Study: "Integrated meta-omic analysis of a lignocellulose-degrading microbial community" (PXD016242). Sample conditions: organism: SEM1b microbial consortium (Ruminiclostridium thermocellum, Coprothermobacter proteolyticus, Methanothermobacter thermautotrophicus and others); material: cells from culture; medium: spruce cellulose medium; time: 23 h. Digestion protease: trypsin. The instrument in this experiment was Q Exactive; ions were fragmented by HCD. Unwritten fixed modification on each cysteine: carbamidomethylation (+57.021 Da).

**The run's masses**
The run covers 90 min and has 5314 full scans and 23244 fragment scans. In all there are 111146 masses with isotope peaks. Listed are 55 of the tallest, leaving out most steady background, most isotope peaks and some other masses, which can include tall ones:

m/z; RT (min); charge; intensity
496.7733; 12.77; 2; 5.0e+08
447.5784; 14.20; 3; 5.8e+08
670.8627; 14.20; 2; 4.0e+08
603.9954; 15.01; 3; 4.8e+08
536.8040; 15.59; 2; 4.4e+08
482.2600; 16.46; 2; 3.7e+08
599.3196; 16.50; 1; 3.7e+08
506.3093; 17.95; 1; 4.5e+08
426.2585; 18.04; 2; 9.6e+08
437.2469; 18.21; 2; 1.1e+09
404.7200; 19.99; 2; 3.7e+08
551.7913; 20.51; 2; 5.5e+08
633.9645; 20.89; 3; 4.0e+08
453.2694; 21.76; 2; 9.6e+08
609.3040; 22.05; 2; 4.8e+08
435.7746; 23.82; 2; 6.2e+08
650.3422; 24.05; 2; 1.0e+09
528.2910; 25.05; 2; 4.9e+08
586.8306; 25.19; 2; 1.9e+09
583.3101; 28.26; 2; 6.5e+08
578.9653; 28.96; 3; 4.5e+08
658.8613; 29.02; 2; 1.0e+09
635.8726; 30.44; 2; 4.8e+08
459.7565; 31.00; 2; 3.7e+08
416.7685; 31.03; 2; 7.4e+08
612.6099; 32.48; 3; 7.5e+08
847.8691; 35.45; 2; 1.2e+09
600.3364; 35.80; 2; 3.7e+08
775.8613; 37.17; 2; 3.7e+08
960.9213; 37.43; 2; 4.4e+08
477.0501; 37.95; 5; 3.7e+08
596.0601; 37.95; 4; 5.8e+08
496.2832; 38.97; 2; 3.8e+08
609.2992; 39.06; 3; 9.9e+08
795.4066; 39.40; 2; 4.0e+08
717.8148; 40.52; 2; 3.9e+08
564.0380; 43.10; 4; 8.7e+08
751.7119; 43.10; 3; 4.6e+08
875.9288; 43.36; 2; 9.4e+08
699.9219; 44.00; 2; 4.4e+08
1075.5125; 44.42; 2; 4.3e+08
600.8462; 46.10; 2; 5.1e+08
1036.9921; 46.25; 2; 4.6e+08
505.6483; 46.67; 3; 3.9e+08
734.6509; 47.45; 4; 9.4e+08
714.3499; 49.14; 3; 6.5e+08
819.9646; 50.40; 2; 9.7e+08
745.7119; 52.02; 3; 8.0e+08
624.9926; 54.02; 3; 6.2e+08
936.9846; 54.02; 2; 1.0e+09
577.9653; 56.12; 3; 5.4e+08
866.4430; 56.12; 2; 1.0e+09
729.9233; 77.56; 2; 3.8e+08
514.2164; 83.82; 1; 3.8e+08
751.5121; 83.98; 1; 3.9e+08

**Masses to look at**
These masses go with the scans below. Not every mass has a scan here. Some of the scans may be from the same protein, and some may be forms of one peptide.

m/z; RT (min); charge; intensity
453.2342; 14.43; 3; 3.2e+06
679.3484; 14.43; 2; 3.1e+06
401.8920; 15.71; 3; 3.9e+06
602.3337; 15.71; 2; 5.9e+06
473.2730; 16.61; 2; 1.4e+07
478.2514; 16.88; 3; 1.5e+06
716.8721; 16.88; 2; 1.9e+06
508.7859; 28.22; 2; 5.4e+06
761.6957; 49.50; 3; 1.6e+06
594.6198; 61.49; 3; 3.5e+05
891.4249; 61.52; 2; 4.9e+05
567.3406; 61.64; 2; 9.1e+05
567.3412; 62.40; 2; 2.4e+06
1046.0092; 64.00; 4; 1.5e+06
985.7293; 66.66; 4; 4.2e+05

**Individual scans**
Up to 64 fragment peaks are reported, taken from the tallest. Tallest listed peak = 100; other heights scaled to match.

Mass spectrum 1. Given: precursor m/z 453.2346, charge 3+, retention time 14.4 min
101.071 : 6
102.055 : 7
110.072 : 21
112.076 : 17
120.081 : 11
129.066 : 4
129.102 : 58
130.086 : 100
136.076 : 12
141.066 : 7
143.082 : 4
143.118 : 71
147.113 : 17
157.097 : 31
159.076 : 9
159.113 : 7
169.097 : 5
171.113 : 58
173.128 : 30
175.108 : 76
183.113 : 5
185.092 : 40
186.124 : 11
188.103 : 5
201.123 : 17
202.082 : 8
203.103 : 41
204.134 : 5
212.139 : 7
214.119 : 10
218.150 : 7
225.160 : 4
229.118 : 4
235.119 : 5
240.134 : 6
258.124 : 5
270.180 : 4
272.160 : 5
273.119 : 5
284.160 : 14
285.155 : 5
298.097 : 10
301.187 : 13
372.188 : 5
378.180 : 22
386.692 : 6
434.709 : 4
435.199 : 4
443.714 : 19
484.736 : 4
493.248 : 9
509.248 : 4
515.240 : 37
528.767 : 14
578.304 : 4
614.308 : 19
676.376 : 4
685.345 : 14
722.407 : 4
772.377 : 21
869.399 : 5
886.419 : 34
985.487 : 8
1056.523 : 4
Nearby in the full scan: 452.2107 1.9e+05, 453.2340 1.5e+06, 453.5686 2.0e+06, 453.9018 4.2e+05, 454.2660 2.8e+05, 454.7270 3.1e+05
Annotated peaks: H immonium 110.072; y1-H2O 129.102; y1-NH3 130.086; internal SA-H2O 141.066; internal VA-CO 143.118; y1 147.113; internal SA 159.076; internal VA 171.113; a2 175.108; b2-H2O 185.092; internal VN-CO 186.124; y2-NH3 201.123; internal NS 202.082; b2 203.103; internal VN 214.119; y2 218.150; y4²⁺ 258.124; internal VAV 270.180; internal TVA 272.160; internal NSA 273.119; b3-H2O 284.160; internal AVN 285.155; internal HC 298.097; internal AVNS 372.188; y3 378.180; y7²⁺ 386.692; y8-H2O²⁺ 434.709; y8-NH3²⁺ 435.199; y8²⁺ 443.714; y9-NH3²⁺ 484.736; y9²⁺ 493.248; y4 515.240; y10²⁺ 528.767; y11²⁺ 578.304; y5 614.308; y6 685.345; y7 772.377; y8-NH3 869.399; y8 886.419; y9 985.487; y10 1056.523
Interpretation: TTVAVNSAVHCAK
Confidence in the match: 99%
Source protein: AAA domain-containing protein (Cthe_3191, A3DKA7, Acetivibrio thermocellus)

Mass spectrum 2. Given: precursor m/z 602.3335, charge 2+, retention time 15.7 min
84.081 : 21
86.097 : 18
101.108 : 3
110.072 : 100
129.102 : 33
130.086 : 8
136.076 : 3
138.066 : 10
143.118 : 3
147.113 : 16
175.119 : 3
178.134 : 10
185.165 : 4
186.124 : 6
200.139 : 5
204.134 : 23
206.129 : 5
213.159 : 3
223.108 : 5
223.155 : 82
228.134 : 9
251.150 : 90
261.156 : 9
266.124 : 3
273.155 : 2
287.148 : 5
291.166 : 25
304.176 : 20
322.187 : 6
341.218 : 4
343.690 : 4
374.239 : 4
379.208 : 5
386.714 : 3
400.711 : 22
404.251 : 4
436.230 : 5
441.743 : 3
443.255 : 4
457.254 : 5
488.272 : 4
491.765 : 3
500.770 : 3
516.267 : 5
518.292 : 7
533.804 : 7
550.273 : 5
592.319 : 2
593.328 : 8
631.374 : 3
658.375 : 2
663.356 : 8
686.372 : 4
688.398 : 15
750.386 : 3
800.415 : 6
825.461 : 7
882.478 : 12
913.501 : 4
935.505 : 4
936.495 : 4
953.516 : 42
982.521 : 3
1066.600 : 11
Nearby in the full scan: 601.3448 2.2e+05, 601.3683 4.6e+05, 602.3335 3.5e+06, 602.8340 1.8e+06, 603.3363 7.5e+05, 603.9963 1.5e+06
Annotated peaks: K-NH3 immonium 84.081; L/I immonium 86.097; K immonium 101.108; H immonium 110.072; y1-H2O 129.102; y1-NH3 130.086; y1 147.113; y2-H2O 186.124; internal LN-CO 200.139; y2 204.134; a2 223.155; internal LN 228.134; b2 251.150; internal AGH 266.124; y3-H2O 273.155; b6²⁺ 287.148; y3 291.166; b3-H2O 304.176; b3 322.187; internal LNL 341.218; b7²⁺ 343.690; b4 379.208; b8²⁺ 400.711; y4 404.251; y9²⁺ 441.743; b9²⁺ 457.254; a5 488.272; b10-H2O²⁺ 491.765; b10²⁺ 500.770; b5 516.267; y5 518.292; y11²⁺ 533.804; precursor-H2O²⁺ 593.328; y6 631.374; a7 658.375; b7 686.372; y7 688.398; b8 800.415; y8 825.461; y9 882.478; b9 913.501; y10-H2O 935.505; y10-NH3 936.495; y10 953.516; b10-H2O 982.521; y11 1066.600
Interpretation: HLAGHGLNLSGK
Confidence in the match: 99%
Source protein: AAA domain-containing protein (Cthe_3191, A3DKA7, Acetivibrio thermocellus)

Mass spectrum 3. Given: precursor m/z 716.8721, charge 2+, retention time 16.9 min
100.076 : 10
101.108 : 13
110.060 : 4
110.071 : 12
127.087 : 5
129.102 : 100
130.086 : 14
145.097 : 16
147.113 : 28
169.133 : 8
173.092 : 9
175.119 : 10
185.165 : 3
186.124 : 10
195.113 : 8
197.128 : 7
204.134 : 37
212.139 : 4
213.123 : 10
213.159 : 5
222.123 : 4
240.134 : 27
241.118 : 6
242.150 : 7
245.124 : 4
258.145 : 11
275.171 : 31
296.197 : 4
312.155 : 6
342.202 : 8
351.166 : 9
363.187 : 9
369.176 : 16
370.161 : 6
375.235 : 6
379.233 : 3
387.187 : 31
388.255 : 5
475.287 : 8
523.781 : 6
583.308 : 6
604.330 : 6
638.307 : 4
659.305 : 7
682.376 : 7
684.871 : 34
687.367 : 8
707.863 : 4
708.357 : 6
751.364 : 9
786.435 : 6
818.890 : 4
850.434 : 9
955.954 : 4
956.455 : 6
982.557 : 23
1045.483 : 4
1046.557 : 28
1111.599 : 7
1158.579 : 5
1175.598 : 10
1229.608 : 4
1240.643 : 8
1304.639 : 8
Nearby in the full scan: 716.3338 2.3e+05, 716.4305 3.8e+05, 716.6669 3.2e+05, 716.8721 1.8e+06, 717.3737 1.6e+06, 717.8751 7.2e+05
Annotated peaks: a1 101.108; y1-H2O 129.102; y1-NH3 130.086; y1 147.113; internal PV-CO 169.133; y2-H2O 186.124; internal PV 197.128; y2 204.134; b2-H2O 240.134; b2-NH3 241.118; internal IAG 242.150; b2 258.145; y3 275.171; internal PVV 296.197; b3-H2O 369.176; b3-NH3 370.161; b3 387.187; y4 388.255; y5 475.287; y10²⁺ 523.781; b5 583.308; y6 604.330; internal PVVM(ox)ES 659.305; b6 682.376; precursor-CH4SO²⁺ 684.871; y7-CH4SO 687.367; precursor-H2O²⁺ 707.863; precursor-NH3²⁺ 708.357; y7 751.364; y8-CH4SO 786.435; y8 850.434; y10-CH4SO 982.557; b9 1045.483; y10 1046.557; y11-CH4SO 1111.599; b10 1158.579; y11 1175.598; b11 1229.608; y12-CH4SO 1240.643; y12 1304.639
Interpretation: KEEPVVM(ox)ESIAGK
Confidence in the match: 99%
Source protein: AAA domain-containing protein (Cthe_3191, A3DKA7, Acetivibrio thermocellus)

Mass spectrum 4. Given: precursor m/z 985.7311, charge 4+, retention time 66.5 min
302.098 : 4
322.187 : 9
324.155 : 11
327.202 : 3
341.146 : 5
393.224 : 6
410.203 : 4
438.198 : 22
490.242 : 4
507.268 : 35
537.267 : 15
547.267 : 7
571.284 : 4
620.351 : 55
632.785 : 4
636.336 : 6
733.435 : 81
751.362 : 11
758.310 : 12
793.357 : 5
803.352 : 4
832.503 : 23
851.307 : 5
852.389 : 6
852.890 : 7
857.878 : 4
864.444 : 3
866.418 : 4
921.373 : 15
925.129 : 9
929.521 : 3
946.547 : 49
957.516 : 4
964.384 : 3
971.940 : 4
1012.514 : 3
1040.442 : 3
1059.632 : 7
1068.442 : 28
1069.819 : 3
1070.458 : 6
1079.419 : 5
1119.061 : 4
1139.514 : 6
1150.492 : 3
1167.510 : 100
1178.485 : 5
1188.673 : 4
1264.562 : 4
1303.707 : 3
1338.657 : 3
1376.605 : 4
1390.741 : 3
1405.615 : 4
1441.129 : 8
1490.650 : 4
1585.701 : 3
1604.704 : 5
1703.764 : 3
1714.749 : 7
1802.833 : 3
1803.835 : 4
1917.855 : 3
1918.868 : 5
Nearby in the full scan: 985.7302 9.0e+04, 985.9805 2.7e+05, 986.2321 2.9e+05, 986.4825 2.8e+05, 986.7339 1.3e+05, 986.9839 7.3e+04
Annotated peaks: b3 302.098; y2 322.187; internal PPE 324.155; internal INV 327.202; internal PEN 341.146; y3 393.224; internal PPEN 438.198; y4-NH3 490.242; y4 507.268; internal PPENV 537.267; internal VHYF 547.267; y5 620.351; b11²⁺ 632.785; internal PPENVV 636.336; y6 733.435; b7 758.310; y7 832.503; b15²⁺ 852.389; b15²⁺+i 852.890; b8 921.373; y24³⁺ 925.129; y8-NH3 929.521; y8 946.547; a9 1040.442; y9 1059.632; b9 1068.442; b28³⁺ 1069.819; y19²⁺ 1119.061; a10 1139.514; b10 1167.510; y10 1188.673; b11 1264.562; y11 1303.707; y23²⁺ 1338.657; b24²⁺ 1376.605; y12 1390.741; b25²⁺ 1441.129; b13 1490.650; b14 1604.704; b15 1703.764; b16 1802.833; b16+i 1803.835; b17 1917.855; b17+i 1918.868
Interpretation: DADYGVHYFVPPENVVDLKEM(ox)DSDEINVLINAFR
Confidence in the match: 99%
Source protein: AAA domain-containing protein (Cthe_3191, A3DKA7, Acetivibrio thermocellus)

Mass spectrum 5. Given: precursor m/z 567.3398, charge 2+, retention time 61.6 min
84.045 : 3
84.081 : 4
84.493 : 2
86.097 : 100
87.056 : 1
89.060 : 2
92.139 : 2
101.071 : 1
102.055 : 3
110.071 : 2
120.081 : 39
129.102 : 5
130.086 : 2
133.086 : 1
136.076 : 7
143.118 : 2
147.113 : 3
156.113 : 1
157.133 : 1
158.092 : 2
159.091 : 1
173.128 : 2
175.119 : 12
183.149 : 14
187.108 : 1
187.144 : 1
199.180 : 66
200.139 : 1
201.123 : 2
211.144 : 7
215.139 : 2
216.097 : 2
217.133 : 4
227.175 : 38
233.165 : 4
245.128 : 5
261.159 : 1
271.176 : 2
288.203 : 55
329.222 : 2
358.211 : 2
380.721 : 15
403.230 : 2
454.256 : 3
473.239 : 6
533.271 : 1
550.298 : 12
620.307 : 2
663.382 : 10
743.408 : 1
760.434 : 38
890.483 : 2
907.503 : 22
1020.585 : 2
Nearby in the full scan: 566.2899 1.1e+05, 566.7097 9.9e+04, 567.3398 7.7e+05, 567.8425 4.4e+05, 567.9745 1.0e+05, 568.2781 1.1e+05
Annotated peaks: L/I immonium 86.097; F immonium 120.081; y1-NH3 158.092; y1 175.119; internal PI-CO 183.149; a2 199.180; internal PI 211.144; internal FP-CO 217.133; b2 227.175; internal IF-CO 233.165; internal FP 245.128; internal IF 261.159; y2-NH3 271.176; y2 288.203; internal IFP 358.211; y6²⁺ 380.721; y3 403.230; y7²⁺ 454.256; internal PIFD 473.239; y4-NH3 533.271; y4 550.298; y5 663.382; y6-NH3 743.408; y6 760.434; y7-NH3 890.483; y7 907.503; y8 1020.585
Interpretation: IIFPIFDLR
Confidence in the match: 99%
Source protein: DNA primase (dnaG, A3DDV1, Acetivibrio thermocellus)

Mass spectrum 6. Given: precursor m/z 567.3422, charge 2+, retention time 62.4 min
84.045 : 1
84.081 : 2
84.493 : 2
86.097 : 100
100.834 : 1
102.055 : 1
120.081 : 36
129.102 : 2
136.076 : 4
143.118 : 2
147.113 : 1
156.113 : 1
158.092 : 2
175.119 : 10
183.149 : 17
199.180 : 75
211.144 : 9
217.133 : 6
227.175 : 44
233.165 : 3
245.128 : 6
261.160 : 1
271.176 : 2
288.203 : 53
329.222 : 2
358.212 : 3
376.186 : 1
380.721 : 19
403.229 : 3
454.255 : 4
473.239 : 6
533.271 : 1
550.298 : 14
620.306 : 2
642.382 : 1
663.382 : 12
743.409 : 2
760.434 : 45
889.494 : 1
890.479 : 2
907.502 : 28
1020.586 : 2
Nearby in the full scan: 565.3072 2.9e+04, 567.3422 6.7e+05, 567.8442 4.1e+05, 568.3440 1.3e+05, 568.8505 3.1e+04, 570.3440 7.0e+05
Same precursor as scan 5. Recurring here: scan 5's y3, y4, y5, y6, y6²⁺, y7, y7²⁺ and y8.
Annotated peaks: L/I immonium 86.097; F immonium 120.081; y1-NH3 158.092; y1 175.119; internal PI-CO 183.149; a2 199.180; internal PI 211.144; internal FP-CO 217.133; b2 227.175; internal IF-CO 233.165; internal FP 245.128; internal IF 261.160; y2-NH3 271.176; y2 288.203; internal IFP 358.212; internal IFD 376.186; y6²⁺ 380.721; y3 403.229; y7²⁺ 454.255; internal PIFD 473.239; y4-NH3 533.271; y4 550.298; y5 663.382; y6-NH3 743.409; y6 760.434; y7-H2O 889.494; y7-NH3 890.479; y7 907.502; y8 1020.586
Interpretation: IIFPIFDLR
Confidence in the match: 99%
Source protein: DNA primase (dnaG, A3DDV1, Acetivibrio thermocellus)

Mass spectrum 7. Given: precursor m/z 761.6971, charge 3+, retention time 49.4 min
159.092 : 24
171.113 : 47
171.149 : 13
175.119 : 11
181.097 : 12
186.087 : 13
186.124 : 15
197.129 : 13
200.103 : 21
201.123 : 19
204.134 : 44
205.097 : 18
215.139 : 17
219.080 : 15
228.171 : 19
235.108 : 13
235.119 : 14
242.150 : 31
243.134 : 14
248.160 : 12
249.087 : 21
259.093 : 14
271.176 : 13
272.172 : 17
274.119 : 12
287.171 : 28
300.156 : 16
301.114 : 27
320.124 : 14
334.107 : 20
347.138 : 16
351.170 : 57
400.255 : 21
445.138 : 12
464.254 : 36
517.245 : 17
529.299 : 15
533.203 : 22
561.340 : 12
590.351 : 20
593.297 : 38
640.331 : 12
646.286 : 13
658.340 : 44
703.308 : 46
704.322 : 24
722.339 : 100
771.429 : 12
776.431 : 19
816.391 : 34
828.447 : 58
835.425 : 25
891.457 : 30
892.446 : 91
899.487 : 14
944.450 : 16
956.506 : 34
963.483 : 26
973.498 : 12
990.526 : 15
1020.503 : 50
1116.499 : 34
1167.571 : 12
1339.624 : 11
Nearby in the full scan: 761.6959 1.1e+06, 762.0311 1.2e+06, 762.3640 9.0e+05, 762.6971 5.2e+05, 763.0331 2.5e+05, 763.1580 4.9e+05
Annotated peaks: b2 171.113; internal QG 186.087; y2-H2O 186.124; internal AQ 200.103; y2 204.134; internal FG 205.097; internal IE-CO 215.139; internal M(ox)A 219.080; b3 242.150; internal IE 243.134; internal EE 259.093; y3-CH4SO 287.171; internal ADI 300.156; internal QGD 301.114; internal GDF 320.124; internal M(ox)AD 334.107; internal AQM(ox) 347.138; y3 351.170; y4-CH4SO 400.255; y4 464.254; b5 517.245; y5-CH4SO 529.299; y5 593.297; y6-CH4SO 658.340; b7 703.308; y6-H2O 704.322; y6 722.339; y7-CH4SO 771.429; b8 816.391; y8-CH4SO 828.447; y7 835.425; y8 892.446; y9-CH4SO 899.487; b9 944.450; y10-CH4SO 956.506; y9 963.483; y10 1020.503; b11 1116.499; y11 1167.571; y13 1339.624
Interpretation: GIAQM(ox)ADIQGDFGAGIEELM(ox)GK
Confidence in the match: 99%
Source protein: AAA domain-containing protein (Cthe_3191, A3DKA7, Acetivibrio thermocellus)

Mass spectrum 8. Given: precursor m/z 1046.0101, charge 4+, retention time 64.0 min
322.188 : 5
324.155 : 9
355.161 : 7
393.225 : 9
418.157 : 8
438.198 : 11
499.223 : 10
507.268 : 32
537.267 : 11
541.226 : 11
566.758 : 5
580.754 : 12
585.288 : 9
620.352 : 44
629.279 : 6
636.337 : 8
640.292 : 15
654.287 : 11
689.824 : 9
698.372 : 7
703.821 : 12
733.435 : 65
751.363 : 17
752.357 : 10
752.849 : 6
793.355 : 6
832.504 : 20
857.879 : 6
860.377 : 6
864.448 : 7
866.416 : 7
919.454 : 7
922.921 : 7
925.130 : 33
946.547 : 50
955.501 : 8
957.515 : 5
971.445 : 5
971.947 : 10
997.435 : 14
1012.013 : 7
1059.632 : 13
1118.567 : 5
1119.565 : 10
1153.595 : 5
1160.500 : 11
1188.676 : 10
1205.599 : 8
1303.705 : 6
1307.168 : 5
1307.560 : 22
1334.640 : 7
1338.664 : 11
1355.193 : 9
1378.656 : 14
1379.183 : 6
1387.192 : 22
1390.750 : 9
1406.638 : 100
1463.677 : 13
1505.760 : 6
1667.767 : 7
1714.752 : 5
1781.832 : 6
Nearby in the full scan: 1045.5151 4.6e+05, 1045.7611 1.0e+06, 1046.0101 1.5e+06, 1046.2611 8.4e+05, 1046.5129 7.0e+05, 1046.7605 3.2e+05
Annotated peaks: y2 322.188; internal PPE 324.155; b3-H2O 355.161; y3 393.225; internal PPEN 438.198; b9-H2O²⁺ 499.223; y4 507.268; internal PPENV 537.267; b5-H2O 541.226; b10-H2O²⁺ 580.754; y5 620.352; internal PPENVV 636.337; b11-H2O²⁺ 654.287; b12-H2O²⁺ 703.821; y6 733.435; b13-H2O²⁺ 752.357; b13-NH3²⁺ 752.849; y7 832.504; b8-H2O 860.377; y8 946.547; b17-H2O²⁺ 971.947; b9-H2O 997.435; y9 1059.632; b10-H2O 1160.500; y10 1188.676; y11 1303.705; b11-H2O 1307.560; y24²⁺ 1379.183; b12-H2O 1406.638; y13 1505.760
Interpretation: Q(deam)KDADYGVHYFVPPENVVDLKEMDSDEINVLINAFR
Confidence in the match: 50%
Other candidates: QKDADYGVHYFVPPEN(deam)VVDLKEMDSDEINVLINAFR [20%]; QKDADYGVHYFVPPENVVDLKEMDSDEINVLINAFR via the M+1 peak [20%]
The extra dalton could be deamidation or an isotope peak.
Source protein: AAA domain-containing protein (Cthe_3191, A3DKA7, Acetivibrio thermocellus)

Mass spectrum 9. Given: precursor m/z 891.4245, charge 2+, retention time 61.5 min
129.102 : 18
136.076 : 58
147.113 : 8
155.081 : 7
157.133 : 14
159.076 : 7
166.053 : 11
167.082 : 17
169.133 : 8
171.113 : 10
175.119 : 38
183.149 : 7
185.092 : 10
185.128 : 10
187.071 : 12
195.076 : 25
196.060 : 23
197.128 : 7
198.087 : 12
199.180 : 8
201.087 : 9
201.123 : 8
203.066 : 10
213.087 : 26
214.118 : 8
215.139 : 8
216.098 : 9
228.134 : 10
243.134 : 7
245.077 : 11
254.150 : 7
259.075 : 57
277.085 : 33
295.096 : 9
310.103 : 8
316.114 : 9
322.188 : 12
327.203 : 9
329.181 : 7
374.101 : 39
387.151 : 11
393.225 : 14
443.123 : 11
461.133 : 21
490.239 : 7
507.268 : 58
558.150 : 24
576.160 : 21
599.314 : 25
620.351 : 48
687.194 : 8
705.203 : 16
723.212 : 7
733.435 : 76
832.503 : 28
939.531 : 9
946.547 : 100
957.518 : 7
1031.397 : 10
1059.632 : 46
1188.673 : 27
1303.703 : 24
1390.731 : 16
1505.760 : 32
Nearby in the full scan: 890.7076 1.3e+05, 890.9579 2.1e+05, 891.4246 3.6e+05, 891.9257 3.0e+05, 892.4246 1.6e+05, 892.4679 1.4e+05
Relative to scan 4, the neutral mass is about 2158.06 Da lighter. Shared peaks include that scan's y5, y6, y7, y8, y9, y10, y11 and y12.
Annotated peaks: y1 175.119; internal DS 203.066; b2-CH4SO 213.087; internal NV 214.118; internal EI-CO 215.139; internal IN 228.134; internal EI 243.134; internal DE 245.077; b2-H2O 259.075; b2 277.085; y2 322.188; internal INV 327.203; b3-H2O 374.101; y3 393.225; b4-H2O 461.133; y4-NH3 490.239; y4 507.268; b5-H2O 576.160; y5 620.351; b6-H2O 705.203; b6 723.212; y6 733.435; y7 832.503; y8 946.547; b9-H2O 1031.397; y9 1059.632; y10 1188.673; y11 1303.703; y12 1390.731; y13 1505.760
Interpretation: EM(ox)DSDEINVLINAFR
Confidence in the match: 99%
Source protein: AAA domain-containing protein (Cthe_3191, A3DKA7, Acetivibrio thermocellus)

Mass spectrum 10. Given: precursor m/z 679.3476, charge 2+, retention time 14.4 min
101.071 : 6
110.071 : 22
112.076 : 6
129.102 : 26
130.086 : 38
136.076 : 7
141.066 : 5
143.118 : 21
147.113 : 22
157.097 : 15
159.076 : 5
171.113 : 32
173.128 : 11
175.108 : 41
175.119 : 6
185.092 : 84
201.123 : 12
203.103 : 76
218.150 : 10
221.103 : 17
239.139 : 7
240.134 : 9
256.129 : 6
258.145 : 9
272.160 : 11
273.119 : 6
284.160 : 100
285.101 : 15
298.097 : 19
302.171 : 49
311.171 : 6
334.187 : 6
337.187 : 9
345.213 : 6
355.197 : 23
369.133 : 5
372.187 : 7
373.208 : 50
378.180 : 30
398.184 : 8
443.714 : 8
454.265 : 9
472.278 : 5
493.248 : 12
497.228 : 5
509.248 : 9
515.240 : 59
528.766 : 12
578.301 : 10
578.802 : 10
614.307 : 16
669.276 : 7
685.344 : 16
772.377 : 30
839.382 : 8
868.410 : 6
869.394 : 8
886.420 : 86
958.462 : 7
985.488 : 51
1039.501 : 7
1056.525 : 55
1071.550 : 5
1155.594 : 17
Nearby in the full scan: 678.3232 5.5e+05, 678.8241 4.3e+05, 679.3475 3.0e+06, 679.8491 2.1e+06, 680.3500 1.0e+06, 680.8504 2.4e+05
Same neutral mass as scan 1, in a different charge state and at about the same time. The peaks in common include scan 1's y7, y8, y8²⁺, y9, y9²⁺, y10, y10²⁺ and y11²⁺.
Annotated peaks: H immonium 110.071; y1-H2O 129.102; y1-NH3 130.086; internal SA-H2O 141.066; internal VA-CO 143.118; y1 147.113; internal SA 159.076; internal VA 171.113; a2 175.108; b2-H2O 185.092; y2-NH3 201.123; b2 203.103; y2 218.150; internal SAV-H2O 240.134; internal SAV 258.145; internal TVA 272.160; internal NSA 273.119; b3-H2O 284.160; internal HC 298.097; b3 302.171; a4 345.213; b4-H2O 355.197; internal HCA 369.133; internal AVNS 372.187; b4 373.208; y3 378.180; y8²⁺ 443.714; b5-H2O 454.265; b5 472.278; y9²⁺ 493.248; y4-H2O 497.228; y4 515.240; y10²⁺ 528.766; y11²⁺ 578.301; y11²⁺+i 578.802; y5 614.307; y6 685.344; y7 772.377; y8-H2O 868.410; y8-NH3 869.394; y8 886.420; y9 985.488; y10-NH3 1039.501; y10 1056.525; y11 1155.594
Interpretation: TTVAVNSAVHCAK
Confidence in the match: 99%
Source protein: AAA domain-containing protein (Cthe_3191, A3DKA7, Acetivibrio thermocellus)

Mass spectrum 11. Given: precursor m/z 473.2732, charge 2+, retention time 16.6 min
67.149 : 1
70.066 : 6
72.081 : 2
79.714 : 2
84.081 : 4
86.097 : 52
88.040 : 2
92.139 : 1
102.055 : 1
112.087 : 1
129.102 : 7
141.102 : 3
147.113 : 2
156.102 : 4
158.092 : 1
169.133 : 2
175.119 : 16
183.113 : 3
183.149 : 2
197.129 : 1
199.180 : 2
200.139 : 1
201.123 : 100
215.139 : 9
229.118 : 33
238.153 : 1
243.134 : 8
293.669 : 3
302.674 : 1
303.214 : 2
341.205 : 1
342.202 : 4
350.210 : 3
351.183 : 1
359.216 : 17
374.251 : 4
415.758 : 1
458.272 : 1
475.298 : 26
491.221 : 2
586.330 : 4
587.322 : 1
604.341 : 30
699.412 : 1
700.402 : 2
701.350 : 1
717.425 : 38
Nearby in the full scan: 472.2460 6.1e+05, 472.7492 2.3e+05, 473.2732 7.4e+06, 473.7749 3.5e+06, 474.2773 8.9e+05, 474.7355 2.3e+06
Annotated peaks: V immonium 72.081; K-NH3 immonium 84.081; L/I immonium 86.097; a1 102.055; R-NH3 immonium 112.087; y1-H2O 129.102; y1 147.113; a2 201.123; internal IE-CO 215.139; b2 229.118; y4²⁺ 238.153; internal IE 243.134; y5-H2O²⁺ 293.669; y5²⁺ 302.674; y2 303.214; b3 342.202; y6-H2O²⁺ 350.210; y6²⁺ 359.216; y3 374.251; y4-NH3 458.272; y4 475.298; y5-H2O 586.330; y5 604.341; y6-H2O 699.412; y6-NH3 700.402; y6 717.425
Interpretation: EVIETARK
Confidence in the match: 99%
Source protein: UDP-glucose 4-epimerase (galE, L7VM12, Thermoclostridium stercorarium)

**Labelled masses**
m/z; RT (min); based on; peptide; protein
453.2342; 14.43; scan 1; TTVAVNSAVHCAK; AAA domain-containing protein (A3DKA7)
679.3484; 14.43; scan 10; TTVAVNSAVHCAK; AAA domain-containing protein (A3DKA7)
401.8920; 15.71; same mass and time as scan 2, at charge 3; HLAGHGLNLSGK; AAA domain-containing protein (A3DKA7)
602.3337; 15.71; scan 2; HLAGHGLNLSGK; AAA domain-containing protein (A3DKA7)
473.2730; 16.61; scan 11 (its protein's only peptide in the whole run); EVIETARK; galE (rests on one peptide)
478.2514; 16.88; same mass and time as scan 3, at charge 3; KEEPVVM(ox)ESIAGK; AAA domain-containing protein (A3DKA7)
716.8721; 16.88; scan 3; KEEPVVM(ox)ESIAGK; AAA domain-containing protein (A3DKA7)
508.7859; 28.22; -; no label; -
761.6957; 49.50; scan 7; GIAQM(ox)ADIQGDFGAGIEELM(ox)GK; AAA domain-containing protein (A3DKA7)
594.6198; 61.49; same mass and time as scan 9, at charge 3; EM(ox)DSDEINVLINAFR; AAA domain-containing protein (A3DKA7)
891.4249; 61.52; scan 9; EM(ox)DSDEINVLINAFR; AAA domain-containing protein (A3DKA7)
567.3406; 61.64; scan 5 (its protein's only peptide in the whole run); IIFPIFDLR; dnaG (rests on one peptide)
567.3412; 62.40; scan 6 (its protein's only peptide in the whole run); IIFPIFDLR; dnaG (rests on one peptide)
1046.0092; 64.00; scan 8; Q(deam)KDADYGVHYFVPPENVVDLKEMDSDEINVLINAFR (uncertain); AAA domain-containing protein (A3DKA7)
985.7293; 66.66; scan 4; DADYGVHYFVPPENVVDLKEM(ox)DSDEINVLINAFR; AAA domain-containing protein (A3DKA7)

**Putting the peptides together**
- Scans 1, 2, 3, 4, 7, 8, 9 and 10: 7 peptides of AAA domain-containing protein (Cthe_3191, A3DKA7, Acetivibrio thermocellus). These scans cover residues 117-129, 178-190, 240-275, 329-340 and 381-402 of its 406 residues.